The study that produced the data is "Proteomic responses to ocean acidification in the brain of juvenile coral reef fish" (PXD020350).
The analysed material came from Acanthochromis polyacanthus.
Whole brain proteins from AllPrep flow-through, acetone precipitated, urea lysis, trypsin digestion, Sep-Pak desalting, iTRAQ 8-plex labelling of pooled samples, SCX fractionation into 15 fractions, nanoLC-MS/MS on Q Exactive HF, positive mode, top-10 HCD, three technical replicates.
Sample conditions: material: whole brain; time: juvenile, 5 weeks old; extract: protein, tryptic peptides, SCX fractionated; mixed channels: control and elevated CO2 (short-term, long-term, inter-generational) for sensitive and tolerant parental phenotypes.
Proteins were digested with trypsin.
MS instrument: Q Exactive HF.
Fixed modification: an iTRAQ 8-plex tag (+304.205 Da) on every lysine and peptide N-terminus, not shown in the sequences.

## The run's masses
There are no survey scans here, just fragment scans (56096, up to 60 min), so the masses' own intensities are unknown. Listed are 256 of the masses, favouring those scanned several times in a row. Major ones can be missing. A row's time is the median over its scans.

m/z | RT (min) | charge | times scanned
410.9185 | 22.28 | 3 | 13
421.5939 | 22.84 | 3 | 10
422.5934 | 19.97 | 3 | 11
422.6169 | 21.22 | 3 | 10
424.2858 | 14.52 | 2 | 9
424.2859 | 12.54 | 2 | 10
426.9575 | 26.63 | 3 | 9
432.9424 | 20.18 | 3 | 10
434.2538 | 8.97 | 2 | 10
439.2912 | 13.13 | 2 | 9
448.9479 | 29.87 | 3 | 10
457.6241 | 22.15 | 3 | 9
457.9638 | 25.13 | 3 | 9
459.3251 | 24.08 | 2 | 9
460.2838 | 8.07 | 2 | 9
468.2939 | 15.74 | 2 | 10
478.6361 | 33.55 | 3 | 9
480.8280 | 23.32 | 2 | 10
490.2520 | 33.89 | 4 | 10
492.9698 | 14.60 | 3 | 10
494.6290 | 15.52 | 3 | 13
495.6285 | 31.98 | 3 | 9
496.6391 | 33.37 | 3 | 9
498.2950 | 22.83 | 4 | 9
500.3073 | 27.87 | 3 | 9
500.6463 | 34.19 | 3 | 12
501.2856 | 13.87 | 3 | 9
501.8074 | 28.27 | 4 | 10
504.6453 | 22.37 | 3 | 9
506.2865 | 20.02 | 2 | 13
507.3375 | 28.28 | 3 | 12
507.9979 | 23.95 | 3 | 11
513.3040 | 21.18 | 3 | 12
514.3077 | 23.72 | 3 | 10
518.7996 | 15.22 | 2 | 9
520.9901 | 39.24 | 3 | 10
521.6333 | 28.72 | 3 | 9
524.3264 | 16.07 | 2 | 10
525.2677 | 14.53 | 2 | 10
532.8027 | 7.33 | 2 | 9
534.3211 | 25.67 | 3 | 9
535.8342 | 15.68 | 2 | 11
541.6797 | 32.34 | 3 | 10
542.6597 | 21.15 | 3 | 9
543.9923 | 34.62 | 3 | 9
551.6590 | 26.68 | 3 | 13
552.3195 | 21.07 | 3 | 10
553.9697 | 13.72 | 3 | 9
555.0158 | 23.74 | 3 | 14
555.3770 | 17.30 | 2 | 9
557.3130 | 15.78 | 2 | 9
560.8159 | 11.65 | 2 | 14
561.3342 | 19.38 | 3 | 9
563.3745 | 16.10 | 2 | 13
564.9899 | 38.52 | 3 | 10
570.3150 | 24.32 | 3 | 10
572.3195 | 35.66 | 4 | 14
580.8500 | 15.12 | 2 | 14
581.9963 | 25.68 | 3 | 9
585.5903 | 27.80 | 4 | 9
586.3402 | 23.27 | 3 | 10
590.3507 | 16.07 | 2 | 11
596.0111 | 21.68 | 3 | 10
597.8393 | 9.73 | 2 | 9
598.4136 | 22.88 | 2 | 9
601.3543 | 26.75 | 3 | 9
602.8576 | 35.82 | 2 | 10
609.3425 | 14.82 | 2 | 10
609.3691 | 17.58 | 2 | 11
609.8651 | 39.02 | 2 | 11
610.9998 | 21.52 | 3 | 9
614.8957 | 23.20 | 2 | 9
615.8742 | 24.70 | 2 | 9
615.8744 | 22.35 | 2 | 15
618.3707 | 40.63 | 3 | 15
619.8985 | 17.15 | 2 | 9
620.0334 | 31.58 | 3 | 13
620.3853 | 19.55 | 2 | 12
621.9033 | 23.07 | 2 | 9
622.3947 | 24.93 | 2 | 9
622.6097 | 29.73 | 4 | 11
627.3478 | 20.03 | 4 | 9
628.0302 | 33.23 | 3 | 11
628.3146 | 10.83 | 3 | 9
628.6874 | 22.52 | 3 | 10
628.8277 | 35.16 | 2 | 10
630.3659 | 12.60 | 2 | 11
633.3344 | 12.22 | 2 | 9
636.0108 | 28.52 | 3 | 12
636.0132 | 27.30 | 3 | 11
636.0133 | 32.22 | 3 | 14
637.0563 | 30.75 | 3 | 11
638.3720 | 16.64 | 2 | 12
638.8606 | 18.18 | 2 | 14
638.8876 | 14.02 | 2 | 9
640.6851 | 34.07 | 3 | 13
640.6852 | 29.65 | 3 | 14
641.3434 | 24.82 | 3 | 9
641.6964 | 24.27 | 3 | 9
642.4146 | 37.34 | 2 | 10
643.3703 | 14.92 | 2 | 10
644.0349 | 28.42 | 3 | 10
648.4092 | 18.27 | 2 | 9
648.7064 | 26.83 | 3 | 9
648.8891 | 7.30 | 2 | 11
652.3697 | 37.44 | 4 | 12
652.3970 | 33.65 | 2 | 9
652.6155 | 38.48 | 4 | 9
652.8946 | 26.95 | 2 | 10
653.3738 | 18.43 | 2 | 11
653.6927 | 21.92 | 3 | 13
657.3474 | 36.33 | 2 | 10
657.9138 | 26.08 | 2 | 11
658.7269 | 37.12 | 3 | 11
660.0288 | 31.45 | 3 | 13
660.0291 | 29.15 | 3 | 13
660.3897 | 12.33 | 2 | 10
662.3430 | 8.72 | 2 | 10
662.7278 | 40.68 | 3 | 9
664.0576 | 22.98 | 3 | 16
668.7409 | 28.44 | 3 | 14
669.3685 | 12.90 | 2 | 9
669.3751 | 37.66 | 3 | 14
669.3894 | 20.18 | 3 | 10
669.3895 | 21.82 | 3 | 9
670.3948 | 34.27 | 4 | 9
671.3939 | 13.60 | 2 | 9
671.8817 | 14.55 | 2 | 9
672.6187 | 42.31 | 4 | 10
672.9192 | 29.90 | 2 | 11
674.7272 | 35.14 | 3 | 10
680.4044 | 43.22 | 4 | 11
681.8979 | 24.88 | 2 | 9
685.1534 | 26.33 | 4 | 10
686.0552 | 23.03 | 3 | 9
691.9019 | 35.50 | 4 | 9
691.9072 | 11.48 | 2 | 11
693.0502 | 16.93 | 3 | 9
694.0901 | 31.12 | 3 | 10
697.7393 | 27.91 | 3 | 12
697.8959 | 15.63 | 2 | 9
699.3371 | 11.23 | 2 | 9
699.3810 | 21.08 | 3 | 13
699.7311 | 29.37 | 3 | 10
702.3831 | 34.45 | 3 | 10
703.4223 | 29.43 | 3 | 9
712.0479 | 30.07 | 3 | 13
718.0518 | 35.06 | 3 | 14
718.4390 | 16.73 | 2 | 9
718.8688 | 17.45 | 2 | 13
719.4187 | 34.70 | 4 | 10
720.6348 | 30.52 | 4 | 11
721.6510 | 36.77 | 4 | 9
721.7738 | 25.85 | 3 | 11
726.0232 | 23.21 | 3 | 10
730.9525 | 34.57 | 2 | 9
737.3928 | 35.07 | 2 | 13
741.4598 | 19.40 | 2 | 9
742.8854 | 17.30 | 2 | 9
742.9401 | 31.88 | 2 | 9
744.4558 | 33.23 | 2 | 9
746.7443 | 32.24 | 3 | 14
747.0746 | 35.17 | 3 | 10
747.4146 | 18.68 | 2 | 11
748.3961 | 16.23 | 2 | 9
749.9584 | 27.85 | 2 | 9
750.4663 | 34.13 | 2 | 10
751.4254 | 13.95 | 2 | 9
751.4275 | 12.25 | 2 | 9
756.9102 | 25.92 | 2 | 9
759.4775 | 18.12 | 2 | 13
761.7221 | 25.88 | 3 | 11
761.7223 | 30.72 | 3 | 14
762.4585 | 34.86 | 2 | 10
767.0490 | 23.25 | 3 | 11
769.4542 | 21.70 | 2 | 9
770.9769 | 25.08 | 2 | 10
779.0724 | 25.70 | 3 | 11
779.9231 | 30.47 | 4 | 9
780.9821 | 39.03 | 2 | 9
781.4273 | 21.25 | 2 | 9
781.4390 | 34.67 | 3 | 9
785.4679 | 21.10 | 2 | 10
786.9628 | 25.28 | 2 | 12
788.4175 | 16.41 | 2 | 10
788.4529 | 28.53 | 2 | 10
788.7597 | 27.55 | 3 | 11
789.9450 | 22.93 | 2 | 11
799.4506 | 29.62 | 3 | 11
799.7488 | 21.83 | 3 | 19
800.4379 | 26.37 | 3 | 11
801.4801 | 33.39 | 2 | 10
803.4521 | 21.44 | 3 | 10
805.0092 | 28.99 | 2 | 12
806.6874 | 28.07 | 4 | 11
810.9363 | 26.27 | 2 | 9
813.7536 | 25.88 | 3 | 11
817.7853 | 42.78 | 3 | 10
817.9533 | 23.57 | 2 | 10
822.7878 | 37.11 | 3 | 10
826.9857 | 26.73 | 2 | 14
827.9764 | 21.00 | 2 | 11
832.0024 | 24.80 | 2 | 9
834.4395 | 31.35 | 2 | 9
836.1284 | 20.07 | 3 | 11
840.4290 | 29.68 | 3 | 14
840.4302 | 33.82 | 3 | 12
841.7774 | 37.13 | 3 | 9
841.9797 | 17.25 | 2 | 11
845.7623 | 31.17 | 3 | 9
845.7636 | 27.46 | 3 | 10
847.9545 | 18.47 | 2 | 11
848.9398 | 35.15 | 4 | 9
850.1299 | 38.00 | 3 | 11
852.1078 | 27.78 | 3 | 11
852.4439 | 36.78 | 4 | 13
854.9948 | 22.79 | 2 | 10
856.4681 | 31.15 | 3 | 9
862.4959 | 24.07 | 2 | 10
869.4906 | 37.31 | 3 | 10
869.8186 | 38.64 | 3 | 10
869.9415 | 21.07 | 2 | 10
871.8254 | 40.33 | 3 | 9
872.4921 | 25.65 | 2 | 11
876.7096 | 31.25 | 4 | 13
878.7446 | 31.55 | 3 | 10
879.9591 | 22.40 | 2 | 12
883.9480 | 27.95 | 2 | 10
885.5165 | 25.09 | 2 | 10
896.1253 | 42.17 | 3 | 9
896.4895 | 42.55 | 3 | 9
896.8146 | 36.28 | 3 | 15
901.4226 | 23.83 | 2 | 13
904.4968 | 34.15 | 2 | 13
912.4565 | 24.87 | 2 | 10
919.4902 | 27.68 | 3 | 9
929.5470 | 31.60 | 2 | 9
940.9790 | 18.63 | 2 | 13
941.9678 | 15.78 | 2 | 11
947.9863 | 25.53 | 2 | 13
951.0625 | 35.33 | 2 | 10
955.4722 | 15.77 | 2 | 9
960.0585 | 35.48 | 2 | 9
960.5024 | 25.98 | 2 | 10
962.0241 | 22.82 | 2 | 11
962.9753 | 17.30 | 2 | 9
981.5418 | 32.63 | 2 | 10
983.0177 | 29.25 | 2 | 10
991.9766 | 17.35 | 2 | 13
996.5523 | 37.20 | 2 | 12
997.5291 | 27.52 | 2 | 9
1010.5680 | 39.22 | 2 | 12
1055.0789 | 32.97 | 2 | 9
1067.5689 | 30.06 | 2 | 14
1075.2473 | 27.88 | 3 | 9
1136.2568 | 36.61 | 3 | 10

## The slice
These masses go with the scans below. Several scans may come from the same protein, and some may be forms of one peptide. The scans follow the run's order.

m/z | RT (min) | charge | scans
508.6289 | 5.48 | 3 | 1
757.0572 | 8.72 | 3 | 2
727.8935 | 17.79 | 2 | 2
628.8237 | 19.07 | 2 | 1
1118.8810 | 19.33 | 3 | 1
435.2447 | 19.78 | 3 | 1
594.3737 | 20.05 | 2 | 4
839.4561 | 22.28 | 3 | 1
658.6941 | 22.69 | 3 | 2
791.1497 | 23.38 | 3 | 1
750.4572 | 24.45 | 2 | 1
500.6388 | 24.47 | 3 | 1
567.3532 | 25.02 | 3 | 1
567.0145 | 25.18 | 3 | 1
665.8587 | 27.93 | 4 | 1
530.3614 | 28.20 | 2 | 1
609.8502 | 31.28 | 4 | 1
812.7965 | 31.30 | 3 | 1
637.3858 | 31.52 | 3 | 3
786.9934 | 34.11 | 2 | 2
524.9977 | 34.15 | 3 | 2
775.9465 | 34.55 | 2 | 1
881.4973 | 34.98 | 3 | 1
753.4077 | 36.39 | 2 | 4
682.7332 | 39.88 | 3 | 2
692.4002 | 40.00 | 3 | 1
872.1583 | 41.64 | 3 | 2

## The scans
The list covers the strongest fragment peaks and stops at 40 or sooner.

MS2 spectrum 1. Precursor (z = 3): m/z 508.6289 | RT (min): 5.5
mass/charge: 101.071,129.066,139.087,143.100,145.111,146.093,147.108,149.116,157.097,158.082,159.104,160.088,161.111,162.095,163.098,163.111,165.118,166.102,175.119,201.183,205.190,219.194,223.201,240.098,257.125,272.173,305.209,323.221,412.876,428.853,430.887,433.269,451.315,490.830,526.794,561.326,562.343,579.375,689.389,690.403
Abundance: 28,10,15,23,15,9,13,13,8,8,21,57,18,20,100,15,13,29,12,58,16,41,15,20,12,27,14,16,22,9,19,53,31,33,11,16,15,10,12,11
Plausible peptides:
1) QQQQQQK, 0.75
From: Ubiquitin carboxyl-terminal hydrolase 7 (A0A3Q1FVU7), if the peptide is right
Peak assignments: [(451.315, "y1"), (579.375, "y2"), (433.269, "b1"), (561.326, "b2"), (689.389, "b3"), (562.343, "y2-NH3"), (690.403, "y3-NH3"), (101.071, "immonium Q"), (305.209, "whole tag")]

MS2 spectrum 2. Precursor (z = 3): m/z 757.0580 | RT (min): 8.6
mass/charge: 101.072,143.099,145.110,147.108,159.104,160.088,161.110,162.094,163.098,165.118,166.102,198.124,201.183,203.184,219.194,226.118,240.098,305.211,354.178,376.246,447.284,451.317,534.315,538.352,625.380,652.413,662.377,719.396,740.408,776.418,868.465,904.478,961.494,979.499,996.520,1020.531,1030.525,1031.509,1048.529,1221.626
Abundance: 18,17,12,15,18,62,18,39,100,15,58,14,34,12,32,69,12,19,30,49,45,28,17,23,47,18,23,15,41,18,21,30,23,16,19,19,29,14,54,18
Plausible peptides:
1) AASQGGQGSPQQQDSSK, 0.99
From: TBC1 domain family member 24 (A0A3Q1FGR4)
Peak assignments: [(451.317, "y1"), (538.352, "y2"), (625.380, "y3"), (740.408, "y4"), (868.465, "y5"), (996.520, "y6"), (1221.626, "y8"), (376.246, "b1"), (447.284, "b2"), (534.315, "b3"), (662.377, "b4"), (719.396, "b5"), (776.418, "b6"), (904.478, "b7"), (961.494, "b8"), (1048.529, "b9"), (979.499, "y6-NH3"), (1030.525, "b9-H2O"), (1031.509, "b9-NH3"), (1020.531, "a9"), (198.124, "int(PQ-CO)"), (226.118, "int(PQ)"), (354.178, "int(PQQ)"), (101.072, "immonium Q"), (305.211, "whole tag")]

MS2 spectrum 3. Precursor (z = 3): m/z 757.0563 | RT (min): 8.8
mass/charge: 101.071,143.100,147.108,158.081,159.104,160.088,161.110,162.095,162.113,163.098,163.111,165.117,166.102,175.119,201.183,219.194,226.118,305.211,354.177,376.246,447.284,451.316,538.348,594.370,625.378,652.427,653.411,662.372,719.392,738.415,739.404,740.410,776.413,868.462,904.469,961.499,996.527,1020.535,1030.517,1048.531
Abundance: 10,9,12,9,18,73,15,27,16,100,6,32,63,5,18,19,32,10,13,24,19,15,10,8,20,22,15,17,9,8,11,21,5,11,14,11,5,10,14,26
The same precursor as scan 2 and at about the same time. Recurring here: scan 2's b8, b9, y1, y2, y3, y4, y5 and y6.
Plausible peptides:
1) AASQGGQGSPQQQDSSK, 0.99
From: TBC1 domain family member 24 (A0A3Q1FGR4)
Peak assignments: [(451.316, "y1"), (538.348, "y2"), (625.378, "y3"), (740.410, "y4"), (868.462, "y5"), (996.527, "y6"), (376.246, "b1"), (447.284, "b2"), (662.372, "b4"), (719.392, "b5"), (776.413, "b6"), (904.469, "b7"), (961.499, "b8"), (1048.531, "b9"), (1030.517, "b9-H2O"), (1020.535, "a9"), (354.177, "int(PQQ)"), (101.071, "immonium Q"), (305.211, "whole tag")]

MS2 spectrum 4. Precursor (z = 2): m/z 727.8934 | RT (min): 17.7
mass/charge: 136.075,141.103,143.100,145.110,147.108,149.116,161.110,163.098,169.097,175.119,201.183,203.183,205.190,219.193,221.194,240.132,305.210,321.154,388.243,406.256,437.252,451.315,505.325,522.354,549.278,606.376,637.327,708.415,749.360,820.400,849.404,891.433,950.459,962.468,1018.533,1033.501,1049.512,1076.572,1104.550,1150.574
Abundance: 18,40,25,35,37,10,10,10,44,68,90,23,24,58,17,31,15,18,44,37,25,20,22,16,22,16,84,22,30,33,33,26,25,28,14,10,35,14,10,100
Plausible peptides:
1) TVTPDAEVYR, 0.99
From: TBC1 domain family member 24 (A0A3Q1FGR4)
Peak assignments: [(175.119, "y1"), (437.252, "y3"), (637.327, "y5"), (849.404, "y7"), (950.459, "y8"), (1049.512, "y9"), (406.256, "b1"), (505.325, "b2"), (606.376, "b3"), (1018.533, "b7"), (321.154, "y2-NH3"), (136.075, "immonium Y"), (305.210, "whole tag")]

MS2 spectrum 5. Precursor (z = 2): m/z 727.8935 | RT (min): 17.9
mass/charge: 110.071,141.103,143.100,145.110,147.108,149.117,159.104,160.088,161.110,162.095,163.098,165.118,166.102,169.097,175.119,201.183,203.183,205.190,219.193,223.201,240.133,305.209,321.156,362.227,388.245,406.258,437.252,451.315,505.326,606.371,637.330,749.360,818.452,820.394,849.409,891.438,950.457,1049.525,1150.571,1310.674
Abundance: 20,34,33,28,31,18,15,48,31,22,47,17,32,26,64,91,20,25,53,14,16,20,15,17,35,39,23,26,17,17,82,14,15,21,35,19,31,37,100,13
Same precursor as scan 4 and at about the same time. The peaks in common include that scan's b2, b3, y1, y3, y5, y7, y8 and y9.
Plausible peptides:
1) TVTPDAEVYR, 0.99
From: TBC1 domain family member 24 (A0A3Q1FGR4)
Peak assignments: [(175.119, "y1"), (437.252, "y3"), (637.330, "y5"), (849.409, "y7"), (950.457, "y8"), (1049.525, "y9"), (406.258, "b1"), (505.326, "b2"), (606.371, "b3"), (818.452, "b5"), (321.156, "y2-NH3")]

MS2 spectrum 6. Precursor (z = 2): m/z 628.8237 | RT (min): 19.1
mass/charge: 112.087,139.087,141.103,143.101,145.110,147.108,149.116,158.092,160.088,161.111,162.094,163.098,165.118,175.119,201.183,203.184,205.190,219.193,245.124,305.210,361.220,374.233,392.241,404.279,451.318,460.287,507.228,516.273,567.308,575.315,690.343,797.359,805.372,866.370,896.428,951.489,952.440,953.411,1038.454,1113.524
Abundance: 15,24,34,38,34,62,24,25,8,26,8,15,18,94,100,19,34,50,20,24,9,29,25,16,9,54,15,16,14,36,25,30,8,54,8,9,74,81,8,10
Plausible peptides:
1) FDDDVVSR, 0.99
From: Ubiquitin carboxyl-terminal hydrolase 7 (A0A3Q1FVU7)
Peak assignments: [(175.119, "y1"), (361.220, "y3"), (460.287, "y4"), (575.315, "y5"), (690.343, "y6"), (805.372, "y7"), (567.308, "b2"), (797.359, "b4"), (896.428, "b5"), (158.092, "y1-NH3"), (245.124, "y2-NH3"), (112.087, "immonium R-NH3"), (305.210, "whole tag")]

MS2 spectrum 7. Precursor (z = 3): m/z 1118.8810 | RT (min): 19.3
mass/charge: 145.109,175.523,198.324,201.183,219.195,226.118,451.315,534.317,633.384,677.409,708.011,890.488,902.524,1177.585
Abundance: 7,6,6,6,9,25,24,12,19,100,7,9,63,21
Plausible peptides:
1) TQVQEDTASSEGQNEDNNSLPQPEK selected as M+1, 0.80
From: TBC1 domain family member 24 (A0A3Q1FGR4), if the peptide is right
Peak assignments: [(451.315, "y1"), (677.409, "y3"), (902.524, "y5"), (534.317, "b2"), (633.384, "b3"), (890.488, "b5"), (1177.585, "b8"), (226.118, "int(PQ)")]

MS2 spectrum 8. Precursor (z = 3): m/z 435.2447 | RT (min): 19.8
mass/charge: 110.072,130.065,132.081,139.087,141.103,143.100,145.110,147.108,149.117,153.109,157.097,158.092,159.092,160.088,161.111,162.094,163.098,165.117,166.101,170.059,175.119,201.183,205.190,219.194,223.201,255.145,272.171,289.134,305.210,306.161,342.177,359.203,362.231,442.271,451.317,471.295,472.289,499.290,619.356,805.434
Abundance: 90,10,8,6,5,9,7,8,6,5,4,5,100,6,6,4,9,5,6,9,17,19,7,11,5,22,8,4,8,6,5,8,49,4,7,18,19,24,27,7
Plausible peptides:
1) GHWFLSPR, 0.99
From: Fibronectin type-III domain-containing protein (A0A3Q1EQY3)
Peak assignments: [(175.119, "y1"), (272.171, "y2"), (359.203, "y3"), (472.289, "y4"), (619.356, "y5"), (805.434, "y6"), (362.231, "b1"), (499.290, "b2"), (158.092, "y1-NH3"), (255.145, "y2-NH3"), (342.177, "y3-NH3"), (471.295, "a2"), (110.072, "immonium H"), (159.092, "immonium W"), (305.210, "whole tag")]

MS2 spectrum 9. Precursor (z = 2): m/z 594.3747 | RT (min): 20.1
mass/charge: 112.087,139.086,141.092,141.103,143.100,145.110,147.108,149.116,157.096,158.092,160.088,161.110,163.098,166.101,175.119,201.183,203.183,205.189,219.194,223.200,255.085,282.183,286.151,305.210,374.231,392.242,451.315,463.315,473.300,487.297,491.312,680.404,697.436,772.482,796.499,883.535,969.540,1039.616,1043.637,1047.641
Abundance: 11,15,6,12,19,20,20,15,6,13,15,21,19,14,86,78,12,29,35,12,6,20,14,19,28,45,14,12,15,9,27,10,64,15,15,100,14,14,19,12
Plausible peptides:
1) SVPLALQR, 0.99
From: Ubiquitin carboxyl-terminal hydrolase 7 (A0A3Q1FVU7)
Peak assignments: [(175.119, "y1"), (487.297, "y4"), (697.436, "y6"), (796.499, "y7"), (392.242, "b1"), (491.312, "b2"), (772.482, "b5"), (158.092, "y1-NH3"), (286.151, "y2-NH3"), (680.404, "y6-NH3"), (473.300, "b2-H2O"), (463.315, "a2"), (112.087, "immonium R-NH3"), (305.210, "whole tag")]

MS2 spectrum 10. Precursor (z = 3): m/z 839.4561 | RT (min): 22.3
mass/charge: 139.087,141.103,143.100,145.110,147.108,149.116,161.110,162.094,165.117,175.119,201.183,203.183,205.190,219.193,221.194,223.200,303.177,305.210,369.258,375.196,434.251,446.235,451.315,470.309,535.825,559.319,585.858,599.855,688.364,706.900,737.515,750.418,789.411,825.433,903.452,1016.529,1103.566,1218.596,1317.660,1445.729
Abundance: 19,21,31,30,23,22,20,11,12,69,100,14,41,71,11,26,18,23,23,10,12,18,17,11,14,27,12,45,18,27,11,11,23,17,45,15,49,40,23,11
Plausible peptides: no confident match
Several fragments fit a peptide of similar m/z: KTTMQVDSLNTELAAER, 3+, precursor 839.13. Ions: y1 175.119, y3 375.196, y4 446.235, y5 559.319, y6 688.364, y7 789.411, y8 903.452, y10 1103.566, y11 1218.596, y12 1317.660, y13 1445.729

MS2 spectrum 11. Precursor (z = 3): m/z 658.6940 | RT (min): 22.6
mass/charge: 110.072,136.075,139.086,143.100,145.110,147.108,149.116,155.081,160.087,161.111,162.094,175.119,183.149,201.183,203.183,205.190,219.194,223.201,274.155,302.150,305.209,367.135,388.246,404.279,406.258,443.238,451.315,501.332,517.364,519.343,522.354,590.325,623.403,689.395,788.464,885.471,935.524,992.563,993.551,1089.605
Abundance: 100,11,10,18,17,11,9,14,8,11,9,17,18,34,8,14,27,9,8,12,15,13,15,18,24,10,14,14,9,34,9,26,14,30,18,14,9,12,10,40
Plausible peptides:
1) TIHNDPGFVVTLSNR, 0.99
From: Ubiquitin carboxyl-terminal hydrolase 7 (A0A3Q1FVU7)
Peak assignments: [(175.119, "y1"), (590.325, "y5"), (689.395, "y6"), (788.464, "y7"), (935.524, "y8"), (992.563, "y9"), (1089.605, "y10"), (406.258, "b1"), (519.343, "b2"), (885.471, "b5"), (443.238, "b5^2"), (501.332, "b2-H2O"), (155.081, "int(PG)"), (302.150, "int(PGF)"), (367.135, "int(HND)"), (110.072, "immonium H")]

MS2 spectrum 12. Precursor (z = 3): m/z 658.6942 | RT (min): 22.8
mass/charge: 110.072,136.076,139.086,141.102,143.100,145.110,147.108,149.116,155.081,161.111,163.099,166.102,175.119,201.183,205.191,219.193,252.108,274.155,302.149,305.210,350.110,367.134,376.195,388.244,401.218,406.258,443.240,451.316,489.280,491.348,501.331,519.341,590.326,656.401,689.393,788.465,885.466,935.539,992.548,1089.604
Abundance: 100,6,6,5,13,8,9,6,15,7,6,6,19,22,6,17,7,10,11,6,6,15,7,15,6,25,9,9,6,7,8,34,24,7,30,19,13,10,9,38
Same precursor as scan 11 and at about the same time. Recurring here: scan 11's b5^2, y1, y5, y6, y7, y8, y9 and y10.
Plausible peptides:
1) TIHNDPGFVVTLSNR, 0.99
From: Ubiquitin carboxyl-terminal hydrolase 7 (A0A3Q1FVU7)
Peak assignments: [(175.119, "y1"), (376.195, "y3"), (489.280, "y4"), (590.326, "y5"), (689.393, "y6"), (788.465, "y7"), (935.539, "y8"), (992.548, "y9"), (1089.604, "y10"), (406.258, "b1"), (519.341, "b2"), (656.401, "b3"), (885.466, "b5"), (443.240, "b5^2"), (501.331, "b2-H2O"), (491.348, "a2"), (155.081, "int(PG)"), (252.108, "int(HN)"), (302.149, "int(PGF)"), (367.134, "int(HND)"), (401.218, "int(PGFV)"), (110.072, "immonium H"), (305.210, "whole tag")]

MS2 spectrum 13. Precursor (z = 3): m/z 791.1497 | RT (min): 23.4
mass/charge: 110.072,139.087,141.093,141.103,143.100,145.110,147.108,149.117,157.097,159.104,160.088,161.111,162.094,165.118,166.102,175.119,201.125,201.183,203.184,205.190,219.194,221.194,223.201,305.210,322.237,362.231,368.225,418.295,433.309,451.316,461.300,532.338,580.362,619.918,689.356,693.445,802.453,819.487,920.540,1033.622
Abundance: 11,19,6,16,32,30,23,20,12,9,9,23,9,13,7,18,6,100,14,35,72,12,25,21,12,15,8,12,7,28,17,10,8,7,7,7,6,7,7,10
Plausible peptides:
1) GVASTVTPDKLLEK selected as M+1, 0.99
From: TBC1 domain family member 24 (A0A3Q1FGR4)
Peak assignments: [(451.316, "y1"), (580.362, "y2"), (693.445, "y3"), (619.918, "y5^2"), (362.231, "b1"), (461.300, "b2"), (532.338, "b3"), (819.487, "b6"), (920.540, "b7"), (433.309, "a2"), (305.210, "whole tag")]

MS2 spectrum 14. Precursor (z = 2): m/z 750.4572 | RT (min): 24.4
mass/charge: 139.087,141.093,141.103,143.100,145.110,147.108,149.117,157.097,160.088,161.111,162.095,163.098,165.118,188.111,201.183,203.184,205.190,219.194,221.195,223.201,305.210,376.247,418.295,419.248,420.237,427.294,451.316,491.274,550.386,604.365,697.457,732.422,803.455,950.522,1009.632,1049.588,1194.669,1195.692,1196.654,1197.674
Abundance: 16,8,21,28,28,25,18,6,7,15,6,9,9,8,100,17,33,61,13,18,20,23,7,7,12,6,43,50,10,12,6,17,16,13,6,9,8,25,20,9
Plausible peptides:
1) ADIQAFVK, 0.99
From: TBC1 domain family member 24 (A0A3Q1FGR4)
Peak assignments: [(451.316, "y1"), (550.386, "y2"), (697.457, "y3"), (1009.632, "y6"), (376.247, "b1"), (491.274, "b2"), (604.365, "b3"), (732.422, "b4"), (803.455, "b5"), (950.522, "b6"), (1049.588, "b7"), (305.210, "whole tag")]

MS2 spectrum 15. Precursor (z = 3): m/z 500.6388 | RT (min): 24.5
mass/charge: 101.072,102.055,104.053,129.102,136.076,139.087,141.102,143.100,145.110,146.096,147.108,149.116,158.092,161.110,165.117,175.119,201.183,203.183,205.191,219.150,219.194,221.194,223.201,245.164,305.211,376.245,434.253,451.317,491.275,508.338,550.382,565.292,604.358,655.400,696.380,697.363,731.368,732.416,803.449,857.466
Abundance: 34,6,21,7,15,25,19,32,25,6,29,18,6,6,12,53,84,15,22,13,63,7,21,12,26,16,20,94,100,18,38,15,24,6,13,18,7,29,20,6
Same neutral mass as scan 14, in a different charge state and at about the same time. Shared peaks include that scan's b1, b2, b3, b4, b5, y1 and y2.
Plausible peptides:
1) ADIQAFVK, 0.99
From: TBC1 domain family member 24 (A0A3Q1FGR4)
Peak assignments: [(451.317, "y1"), (550.382, "y2"), (376.245, "b1"), (491.275, "b2"), (604.358, "b3"), (732.416, "b4"), (803.449, "b5"), (101.072, "immonium Q"), (305.211, "whole tag")]

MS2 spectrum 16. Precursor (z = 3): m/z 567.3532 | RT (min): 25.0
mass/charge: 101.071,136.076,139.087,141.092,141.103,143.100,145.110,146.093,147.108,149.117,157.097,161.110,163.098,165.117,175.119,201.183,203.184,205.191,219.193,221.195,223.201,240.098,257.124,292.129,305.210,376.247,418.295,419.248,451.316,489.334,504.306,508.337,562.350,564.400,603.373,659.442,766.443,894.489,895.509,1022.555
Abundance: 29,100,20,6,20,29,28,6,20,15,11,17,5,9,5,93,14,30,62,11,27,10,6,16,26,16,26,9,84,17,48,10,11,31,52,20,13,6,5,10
Plausible peptides:
1) AQVYQQLIK selected as M+1, 0.99
From: TBC1 domain family member 24 (A0A3Q1FGR4)
Peak assignments: [(451.316, "y1"), (564.400, "y2"), (376.247, "b1"), (504.306, "b2"), (603.373, "b3"), (766.443, "b4"), (894.489, "b5"), (1022.555, "b6"), (101.071, "immonium Q"), (136.076, "immonium Y"), (305.210, "whole tag")]

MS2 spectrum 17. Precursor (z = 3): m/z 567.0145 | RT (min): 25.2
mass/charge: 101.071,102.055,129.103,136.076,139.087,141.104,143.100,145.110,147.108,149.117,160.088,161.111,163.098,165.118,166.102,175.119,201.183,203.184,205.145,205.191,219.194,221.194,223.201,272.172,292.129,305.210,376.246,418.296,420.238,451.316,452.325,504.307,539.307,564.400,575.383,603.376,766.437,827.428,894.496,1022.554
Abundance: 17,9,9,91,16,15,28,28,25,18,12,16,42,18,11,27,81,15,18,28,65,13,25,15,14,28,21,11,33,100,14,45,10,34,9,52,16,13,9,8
Plausible peptides:
1) AQVYQQLIK, 0.99
From: TBC1 domain family member 24 (A0A3Q1FGR4)
Peak assignments: [(451.316, "y1"), (564.400, "y2"), (376.246, "b1"), (504.307, "b2"), (603.376, "b3"), (766.437, "b4"), (894.496, "b5"), (1022.554, "b6"), (575.383, "a3"), (101.071, "immonium Q"), (136.076, "immonium Y"), (305.210, "whole tag")]

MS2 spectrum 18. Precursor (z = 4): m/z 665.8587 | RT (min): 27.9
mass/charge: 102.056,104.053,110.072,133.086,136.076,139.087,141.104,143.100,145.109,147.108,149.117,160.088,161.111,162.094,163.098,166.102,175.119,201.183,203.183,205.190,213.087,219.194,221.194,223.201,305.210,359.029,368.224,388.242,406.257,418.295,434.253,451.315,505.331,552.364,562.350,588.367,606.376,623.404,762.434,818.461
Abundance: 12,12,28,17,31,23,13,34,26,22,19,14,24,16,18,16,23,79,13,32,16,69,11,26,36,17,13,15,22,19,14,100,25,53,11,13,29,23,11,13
Compared with scan 5, this peptide measures about 1205.63 Da heavier. Shared peaks include scan 5's b1, b2, b3 and b5.
Plausible peptides:
1) TVTPDAEVYRDIMGNAATK, 0.90
From: TBC1 domain family member 24 (A0A3Q1FGR4)
Peak assignments: [(451.315, "y1"), (552.364, "y2"), (623.404, "y3"), (406.257, "b1"), (505.331, "b2"), (606.376, "b3"), (818.461, "b5"), (588.367, "b3-H2O"), (102.056, "immonium E"), (104.053, "immonium M"), (136.076, "immonium Y"), (305.210, "whole tag")]

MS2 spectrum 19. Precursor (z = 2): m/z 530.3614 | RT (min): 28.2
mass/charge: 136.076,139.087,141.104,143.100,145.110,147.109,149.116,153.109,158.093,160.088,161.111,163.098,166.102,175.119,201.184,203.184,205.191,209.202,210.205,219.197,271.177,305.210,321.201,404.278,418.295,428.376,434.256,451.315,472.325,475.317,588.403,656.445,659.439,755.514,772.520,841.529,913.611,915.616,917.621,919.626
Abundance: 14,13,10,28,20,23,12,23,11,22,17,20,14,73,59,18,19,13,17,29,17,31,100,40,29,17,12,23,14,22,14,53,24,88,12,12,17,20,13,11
Plausible peptides:
1) VAIALLR, 0.90
From: TBC1 domain family member 24 (A0A3Q1FGR4)
Peak assignments: [(175.119, "y1"), (472.325, "y4"), (656.445, "y6"), (404.278, "b1"), (475.317, "b2"), (588.403, "b3"), (659.439, "b4"), (772.520, "b5"), (158.093, "y1-NH3"), (271.177, "y2-NH3"), (305.210, "whole tag")]

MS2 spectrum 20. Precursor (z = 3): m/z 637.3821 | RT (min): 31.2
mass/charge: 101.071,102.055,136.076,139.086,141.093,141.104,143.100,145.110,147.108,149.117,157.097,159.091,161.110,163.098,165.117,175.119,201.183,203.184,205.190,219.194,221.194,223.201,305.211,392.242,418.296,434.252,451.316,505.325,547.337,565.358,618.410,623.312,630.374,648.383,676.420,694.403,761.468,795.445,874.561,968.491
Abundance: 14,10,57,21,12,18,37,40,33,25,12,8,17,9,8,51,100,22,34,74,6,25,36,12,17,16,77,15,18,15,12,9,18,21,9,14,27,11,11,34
Plausible peptides:
1) EITLLQLTNEK, 0.98
From: TBC1 domain family member 24 (A0A3Q1FGR4)
Peak assignments: [(451.316, "y1"), (694.403, "y3"), (795.445, "y4"), (434.252, "b1"), (547.337, "b2"), (648.383, "b3"), (761.468, "b4"), (874.561, "b5"), (630.374, "b3-H2O"), (101.071, "immonium Q"), (102.055, "immonium E"), (305.211, "whole tag")]

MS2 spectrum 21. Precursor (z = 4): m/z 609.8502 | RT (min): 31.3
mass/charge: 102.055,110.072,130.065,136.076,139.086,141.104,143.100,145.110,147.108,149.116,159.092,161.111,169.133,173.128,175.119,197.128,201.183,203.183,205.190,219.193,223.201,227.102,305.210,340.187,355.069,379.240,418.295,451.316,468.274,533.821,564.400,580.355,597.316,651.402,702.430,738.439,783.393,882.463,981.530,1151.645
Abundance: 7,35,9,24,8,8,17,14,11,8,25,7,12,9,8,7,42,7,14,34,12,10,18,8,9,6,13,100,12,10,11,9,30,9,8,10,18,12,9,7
Plausible peptides:
1) YEWVVIGHPELASSIK, 0.99
From: TBC1 domain family member 24 (A0A3Q1FGR4)
Peak assignments: [(451.316, "y1"), (564.400, "y2"), (468.274, "b1"), (597.316, "b2"), (783.393, "b3"), (882.463, "b4"), (981.530, "b5"), (1151.645, "b7"), (227.102, "int(PE)"), (340.187, "int(PEL)"), (102.055, "immonium E"), (110.072, "immonium H"), (136.076, "immonium Y"), (159.092, "immonium W"), (305.210, "whole tag")]

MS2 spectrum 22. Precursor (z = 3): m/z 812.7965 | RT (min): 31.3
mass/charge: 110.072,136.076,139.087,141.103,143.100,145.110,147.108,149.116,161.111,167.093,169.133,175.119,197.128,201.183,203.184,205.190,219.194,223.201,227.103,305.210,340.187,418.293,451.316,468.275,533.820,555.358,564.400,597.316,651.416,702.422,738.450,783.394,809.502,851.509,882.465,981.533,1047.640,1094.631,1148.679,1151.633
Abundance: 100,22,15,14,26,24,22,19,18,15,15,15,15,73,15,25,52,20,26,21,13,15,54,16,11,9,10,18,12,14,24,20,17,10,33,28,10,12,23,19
Same neutral mass as scan 21, at another charge and at about the same time. The peaks in common include scan 21's b1, b2, b3, b4, b5, b7, y1 and y2.
Plausible peptides:
1) YEWVVIGHPELASSIK, 0.99
From: TBC1 domain family member 24 (A0A3Q1FGR4)
Peak assignments: [(451.316, "y1"), (564.400, "y2"), (809.502, "y5"), (1148.679, "y8"), (468.275, "b1"), (597.316, "b2"), (783.394, "b3"), (882.465, "b4"), (981.533, "b5"), (1151.633, "b7"), (227.103, "int(PE)"), (340.187, "int(PEL)"), (110.072, "immonium H"), (136.076, "immonium Y"), (305.210, "whole tag")]

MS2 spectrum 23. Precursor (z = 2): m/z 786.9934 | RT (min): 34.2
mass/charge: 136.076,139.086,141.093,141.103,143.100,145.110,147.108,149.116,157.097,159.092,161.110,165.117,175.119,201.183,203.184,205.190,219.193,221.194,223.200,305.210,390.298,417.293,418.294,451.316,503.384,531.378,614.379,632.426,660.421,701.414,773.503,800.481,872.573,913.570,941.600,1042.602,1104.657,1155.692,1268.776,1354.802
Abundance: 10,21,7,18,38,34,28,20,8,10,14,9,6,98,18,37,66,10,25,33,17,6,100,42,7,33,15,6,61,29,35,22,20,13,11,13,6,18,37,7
Plausible peptides:
1) LLEIVSYK, 0.99
From: Ubiquitin carboxyl-terminal hydrolase 7 (A0A3Q1FVU7)
Peak assignments: [(451.316, "y1"), (614.379, "y2"), (701.414, "y3"), (800.481, "y4"), (913.570, "y5"), (1042.602, "y6"), (1155.692, "y7"), (418.294, "b1"), (531.378, "b2"), (660.421, "b3"), (773.503, "b4"), (872.573, "b5"), (941.600, "b6-H2O"), (1104.657, "b7-H2O"), (390.298, "a1"), (503.384, "a2"), (632.426, "a3"), (136.076, "immonium Y"), (305.210, "whole tag")]

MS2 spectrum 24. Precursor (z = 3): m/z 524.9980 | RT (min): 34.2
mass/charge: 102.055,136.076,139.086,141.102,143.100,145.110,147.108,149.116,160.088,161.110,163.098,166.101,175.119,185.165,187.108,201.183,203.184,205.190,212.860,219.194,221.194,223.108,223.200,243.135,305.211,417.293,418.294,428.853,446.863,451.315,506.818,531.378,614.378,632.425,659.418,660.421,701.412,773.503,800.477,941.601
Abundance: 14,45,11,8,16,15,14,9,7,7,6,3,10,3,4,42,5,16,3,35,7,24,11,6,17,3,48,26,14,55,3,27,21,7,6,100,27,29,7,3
Same neutral mass as scan 23, in a different charge state and at about the same time. Shared peaks include scan 23's b1, b2, b3, b4, y1, y2, y3 and y4.
Plausible peptides:
1) LLEIVSYK, 0.99
From: Ubiquitin carboxyl-terminal hydrolase 7 (A0A3Q1FVU7)
Peak assignments: [(451.315, "y1"), (614.378, "y2"), (701.412, "y3"), (800.477, "y4"), (418.294, "b1"), (531.378, "b2"), (660.421, "b3"), (773.503, "b4"), (632.425, "a3"), (187.108, "int(VS)"), (243.135, "int(LE)"), (102.055, "immonium E"), (136.076, "immonium Y"), (305.211, "whole tag")]

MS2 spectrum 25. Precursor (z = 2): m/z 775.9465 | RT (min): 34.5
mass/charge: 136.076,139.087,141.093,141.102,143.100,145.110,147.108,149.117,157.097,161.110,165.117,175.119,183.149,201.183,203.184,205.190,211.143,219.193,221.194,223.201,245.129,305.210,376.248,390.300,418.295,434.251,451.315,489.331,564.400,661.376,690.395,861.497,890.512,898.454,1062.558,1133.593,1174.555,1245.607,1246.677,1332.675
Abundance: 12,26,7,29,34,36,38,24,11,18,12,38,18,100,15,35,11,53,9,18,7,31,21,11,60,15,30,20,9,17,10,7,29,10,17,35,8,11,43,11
Plausible peptides:
1) LAGDLSPFLSAR, 0.90
From: TBC1 domain family member 24 (A0A3Q1FGR4)
Peak assignments: [(175.119, "y1"), (690.395, "y6"), (890.512, "y8"), (1062.558, "y10"), (1133.593, "y11"), (418.295, "b1"), (489.331, "b2"), (661.376, "b4"), (861.497, "b6"), (390.300, "a1"), (305.210, "whole tag")]

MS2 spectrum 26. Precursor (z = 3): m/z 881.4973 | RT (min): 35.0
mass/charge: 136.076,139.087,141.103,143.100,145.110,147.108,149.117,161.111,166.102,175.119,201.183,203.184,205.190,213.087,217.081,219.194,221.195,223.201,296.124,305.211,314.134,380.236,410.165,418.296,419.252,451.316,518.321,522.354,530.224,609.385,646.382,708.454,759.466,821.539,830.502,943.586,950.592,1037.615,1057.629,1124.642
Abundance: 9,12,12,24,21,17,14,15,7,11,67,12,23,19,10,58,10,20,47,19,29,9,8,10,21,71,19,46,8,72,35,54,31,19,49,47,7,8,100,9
Plausible peptides:
1) NVQLALNPDTFSSEIVSAK selected as M+1, 0.99
From: TBC1 domain family member 24 (A0A3Q1FGR4)
Peak assignments: [(451.316, "y1"), (522.354, "y2"), (609.385, "y3"), (708.454, "y4"), (821.539, "y5"), (1037.615, "y7"), (1124.642, "y8"), (419.252, "b1"), (518.321, "b2"), (646.382, "b3"), (759.466, "b4"), (830.502, "b5"), (943.586, "b6"), (1057.629, "b7"), (213.087, "int(PD)"), (217.081, "int(DT)"), (296.124, "int(PDT-H2O)"), (314.134, "int(PDT)"), (305.211, "whole tag")]

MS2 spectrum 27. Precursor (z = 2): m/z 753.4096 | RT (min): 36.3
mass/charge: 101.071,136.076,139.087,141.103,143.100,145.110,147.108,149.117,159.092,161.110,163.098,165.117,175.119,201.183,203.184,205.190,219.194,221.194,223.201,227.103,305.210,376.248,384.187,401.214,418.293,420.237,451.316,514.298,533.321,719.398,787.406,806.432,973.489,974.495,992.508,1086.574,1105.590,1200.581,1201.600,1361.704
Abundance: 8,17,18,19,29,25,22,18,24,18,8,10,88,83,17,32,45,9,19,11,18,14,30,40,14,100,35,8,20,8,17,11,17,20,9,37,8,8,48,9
Plausible peptides:
1) DIWSWIPER, 0.90
From: TBC1 domain family member 24 (A0A3Q1FGR4)
Peak assignments: [(175.119, "y1"), (401.214, "y3"), (514.298, "y4"), (787.406, "y6"), (973.489, "y7"), (1086.574, "y8"), (420.237, "b1"), (533.321, "b2"), (719.398, "b3"), (806.432, "b4"), (992.508, "b5"), (1105.590, "b6"), (384.187, "y3-NH3"), (974.495, "b5-H2O"), (227.103, "int(PE)"), (159.092, "immonium W"), (305.210, "whole tag")]

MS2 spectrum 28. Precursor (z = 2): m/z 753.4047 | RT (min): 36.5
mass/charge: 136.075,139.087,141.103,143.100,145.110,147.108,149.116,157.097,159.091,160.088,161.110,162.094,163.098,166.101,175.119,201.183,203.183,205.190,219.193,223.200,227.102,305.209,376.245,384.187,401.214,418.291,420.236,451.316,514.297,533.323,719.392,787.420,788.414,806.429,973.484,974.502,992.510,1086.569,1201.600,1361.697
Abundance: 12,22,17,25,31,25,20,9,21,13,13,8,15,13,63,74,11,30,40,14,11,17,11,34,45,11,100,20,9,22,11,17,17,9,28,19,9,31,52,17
Same precursor as scan 27 and at about the same time. Recurring here: scan 27's b4, b5, y1, y3, y4, y6, y7 and y8.
Plausible peptides:
1) DIWSWIPER, 0.99
From: TBC1 domain family member 24 (A0A3Q1FGR4)
Peak assignments: [(175.119, "y1"), (401.214, "y3"), (514.297, "y4"), (787.420, "y6"), (973.484, "y7"), (1086.569, "y8"), (420.236, "b1"), (533.323, "b2"), (719.392, "b3"), (806.429, "b4"), (992.510, "b5"), (384.187, "y3-NH3"), (788.414, "b4-H2O"), (974.502, "b5-H2O"), (227.102, "int(PE)"), (159.091, "immonium W"), (305.209, "whole tag")]

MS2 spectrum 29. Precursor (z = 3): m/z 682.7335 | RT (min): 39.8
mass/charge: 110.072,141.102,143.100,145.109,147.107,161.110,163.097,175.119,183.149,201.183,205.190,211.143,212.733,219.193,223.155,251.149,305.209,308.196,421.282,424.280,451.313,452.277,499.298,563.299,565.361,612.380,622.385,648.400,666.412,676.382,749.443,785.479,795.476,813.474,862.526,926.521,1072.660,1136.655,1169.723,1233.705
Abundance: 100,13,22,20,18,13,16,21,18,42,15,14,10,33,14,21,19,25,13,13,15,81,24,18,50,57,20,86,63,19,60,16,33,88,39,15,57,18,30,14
Plausible peptides:
1) FLTFPPILHLQLM(ox)R, 0.99
From: Ubiquitin carboxyl-terminal hydrolase 7 (A0A3Q1FVU7)
Peak assignments: [(175.119, "y1"), (563.299, "y4"), (676.382, "y5"), (926.521, "y7"), (1136.655, "y9"), (1233.705, "y10"), (452.277, "b1"), (565.361, "b2"), (666.412, "b3"), (813.474, "b4"), (499.298, "y4-CH4SO"), (612.380, "y5-CH4SO"), (749.443, "y6-CH4SO"), (862.526, "y7-CH4SO"), (1072.660, "y9-CH4SO"), (648.400, "b3-H2O"), (795.476, "b4-H2O"), (424.280, "a1"), (785.479, "a4"), (183.149, "int(PI-CO)"), (211.143, "int(PI)"), (223.155, "int(LH-CO)"), (251.149, "int(LH)"), (308.196, "int(PPI)"), (421.282, "int(PPIL)"), (110.072, "immonium H"), (305.209, "whole tag")]

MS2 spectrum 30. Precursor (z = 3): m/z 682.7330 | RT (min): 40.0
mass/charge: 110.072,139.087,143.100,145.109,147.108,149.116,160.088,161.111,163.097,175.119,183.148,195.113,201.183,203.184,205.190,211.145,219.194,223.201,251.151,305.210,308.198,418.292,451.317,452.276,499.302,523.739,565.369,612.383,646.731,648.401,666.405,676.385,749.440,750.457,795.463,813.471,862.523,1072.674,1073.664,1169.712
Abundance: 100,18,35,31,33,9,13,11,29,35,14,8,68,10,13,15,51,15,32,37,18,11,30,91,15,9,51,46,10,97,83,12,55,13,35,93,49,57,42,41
The same precursor as scan 29 and at about the same time. Shared peaks include that scan's b1, b2, b3, b4, y1 and y5.
Plausible peptides:
1) FLTFPPILHLQLM(ox)R, 0.90
From: Ubiquitin carboxyl-terminal hydrolase 7 (A0A3Q1FVU7)
Peak assignments: [(175.119, "y1"), (676.385, "y5"), (452.276, "b1"), (565.369, "b2"), (666.405, "b3"), (813.471, "b4"), (612.383, "y5-CH4SO"), (749.440, "y6-CH4SO"), (862.523, "y7-CH4SO"), (1169.712, "y10-CH4SO"), (648.401, "b3-H2O"), (795.463, "b4-H2O"), (183.148, "int(PI-CO)"), (195.113, "int(PP)"), (211.145, "int(PI)"), (251.151, "int(LH)"), (308.198, "int(PPI)"), (110.072, "immonium H"), (305.210, "whole tag")]

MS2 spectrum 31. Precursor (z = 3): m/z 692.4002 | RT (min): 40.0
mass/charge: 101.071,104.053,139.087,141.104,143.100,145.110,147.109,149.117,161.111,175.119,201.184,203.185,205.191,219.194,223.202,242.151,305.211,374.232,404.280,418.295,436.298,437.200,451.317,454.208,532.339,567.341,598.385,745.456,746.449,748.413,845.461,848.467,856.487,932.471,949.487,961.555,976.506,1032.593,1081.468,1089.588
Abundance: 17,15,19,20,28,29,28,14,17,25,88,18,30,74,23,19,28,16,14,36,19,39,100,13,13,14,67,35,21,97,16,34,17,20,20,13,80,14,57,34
Plausible peptides:
1) LNTDPMLLQFFK, 0.99
From: Ubiquitin carboxyl-terminal hydrolase 7 (A0A3Q1FVU7)
Peak assignments: [(451.317, "y1"), (598.385, "y2"), (745.456, "y3"), (418.295, "b1"), (532.339, "b2"), (748.413, "b4"), (845.461, "b5"), (976.506, "b6"), (1089.588, "b7"), (856.487, "y4-NH3"), (101.071, "immonium Q"), (104.053, "immonium M"), (305.211, "whole tag")]

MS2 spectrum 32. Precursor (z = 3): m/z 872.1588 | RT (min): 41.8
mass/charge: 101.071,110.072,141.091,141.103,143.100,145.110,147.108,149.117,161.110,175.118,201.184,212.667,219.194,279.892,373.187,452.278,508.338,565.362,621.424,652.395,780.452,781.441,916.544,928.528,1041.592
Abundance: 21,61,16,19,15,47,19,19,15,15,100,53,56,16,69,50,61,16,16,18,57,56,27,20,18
Plausible peptides: not identified

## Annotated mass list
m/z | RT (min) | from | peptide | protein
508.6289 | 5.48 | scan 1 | QQQQQQK (uncertain) | Ubiquitin carboxyl-terminal hydrolase 7 (A0A3Q1FVU7), if the peptide is right
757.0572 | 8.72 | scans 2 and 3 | AASQGGQGSPQQQDSSK | TBC1 domain family member 24 (A0A3Q1FGR4)
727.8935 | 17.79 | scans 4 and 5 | TVTPDAEVYR | TBC1 domain family member 24 (A0A3Q1FGR4)
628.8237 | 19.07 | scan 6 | FDDDVVSR | Ubiquitin carboxyl-terminal hydrolase 7 (A0A3Q1FVU7)
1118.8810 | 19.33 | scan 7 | TQVQEDTASSEGQNEDNNSLPQPEK selected as M+1 (uncertain) | TBC1 domain family member 24 (A0A3Q1FGR4), if the peptide is right
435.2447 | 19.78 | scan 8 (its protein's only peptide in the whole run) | GHWFLSPR | Fibronectin type-III domain-containing protein (A0A3Q1EQY3) (rests on one peptide)
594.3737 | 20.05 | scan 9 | SVPLALQR | Ubiquitin carboxyl-terminal hydrolase 7 (A0A3Q1FVU7)
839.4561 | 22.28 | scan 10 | not assigned | -
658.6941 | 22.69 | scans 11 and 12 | TIHNDPGFVVTLSNR | Ubiquitin carboxyl-terminal hydrolase 7 (A0A3Q1FVU7)
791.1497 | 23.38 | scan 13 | GVASTVTPDKLLEK selected as M+1 | TBC1 domain family member 24 (A0A3Q1FGR4)
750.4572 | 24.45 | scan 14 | ADIQAFVK | TBC1 domain family member 24 (A0A3Q1FGR4)
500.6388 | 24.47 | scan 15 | ADIQAFVK | TBC1 domain family member 24 (A0A3Q1FGR4)
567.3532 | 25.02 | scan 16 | AQVYQQLIK selected as M+1 | TBC1 domain family member 24 (A0A3Q1FGR4)
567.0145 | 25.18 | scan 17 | AQVYQQLIK | TBC1 domain family member 24 (A0A3Q1FGR4)
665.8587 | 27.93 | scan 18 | TVTPDAEVYRDIMGNAATK | TBC1 domain family member 24 (A0A3Q1FGR4)
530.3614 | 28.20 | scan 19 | VAIALLR | TBC1 domain family member 24 (A0A3Q1FGR4)
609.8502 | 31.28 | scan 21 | YEWVVIGHPELASSIK | TBC1 domain family member 24 (A0A3Q1FGR4)
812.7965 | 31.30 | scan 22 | YEWVVIGHPELASSIK | TBC1 domain family member 24 (A0A3Q1FGR4)
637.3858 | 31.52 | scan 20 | EITLLQLTNEK | TBC1 domain family member 24 (A0A3Q1FGR4)
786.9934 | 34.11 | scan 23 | LLEIVSYK | Ubiquitin carboxyl-terminal hydrolase 7 (A0A3Q1FVU7)
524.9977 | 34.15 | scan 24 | LLEIVSYK | Ubiquitin carboxyl-terminal hydrolase 7 (A0A3Q1FVU7)
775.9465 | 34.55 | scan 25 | LAGDLSPFLSAR | TBC1 domain family member 24 (A0A3Q1FGR4)
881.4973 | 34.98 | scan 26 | NVQLALNPDTFSSEIVSAK selected as M+1 | TBC1 domain family member 24 (A0A3Q1FGR4)
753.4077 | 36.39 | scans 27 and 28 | DIWSWIPER | TBC1 domain family member 24 (A0A3Q1FGR4)
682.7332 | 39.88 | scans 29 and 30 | FLTFPPILHLQLM(ox)R | Ubiquitin carboxyl-terminal hydrolase 7 (A0A3Q1FVU7)
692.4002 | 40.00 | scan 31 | LNTDPMLLQFFK | Ubiquitin carboxyl-terminal hydrolase 7 (A0A3Q1FVU7)
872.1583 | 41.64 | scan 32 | not assigned | -

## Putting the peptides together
- Scans 2, 3, 4, 5, 13, 14, 15, 16, 17, 18, 19, 20, 21, 22, 25, 26, 27 and 28: 12 peptides of TBC1 domain family member 24 (A0A3Q1FGR4). These scans cover residues 52-60, 66-84, 243-249, 256-272, 275-296, 307-317, 332-350, 354-362, 444-459 and 485-496 of its 569 residues. Scan 7 may belong here too.
- Scans 6, 9, 11, 12, 23, 24, 29, 30 and 31: 6 peptides of Ubiquitin carboxyl-terminal hydrolase 7 (A0A3Q1FVU7). These scans cover residues 258-265, 398-411, 490-497, 812-826, 840-851 and 951-958 of its 1112 residues. Scan 1 may belong here too.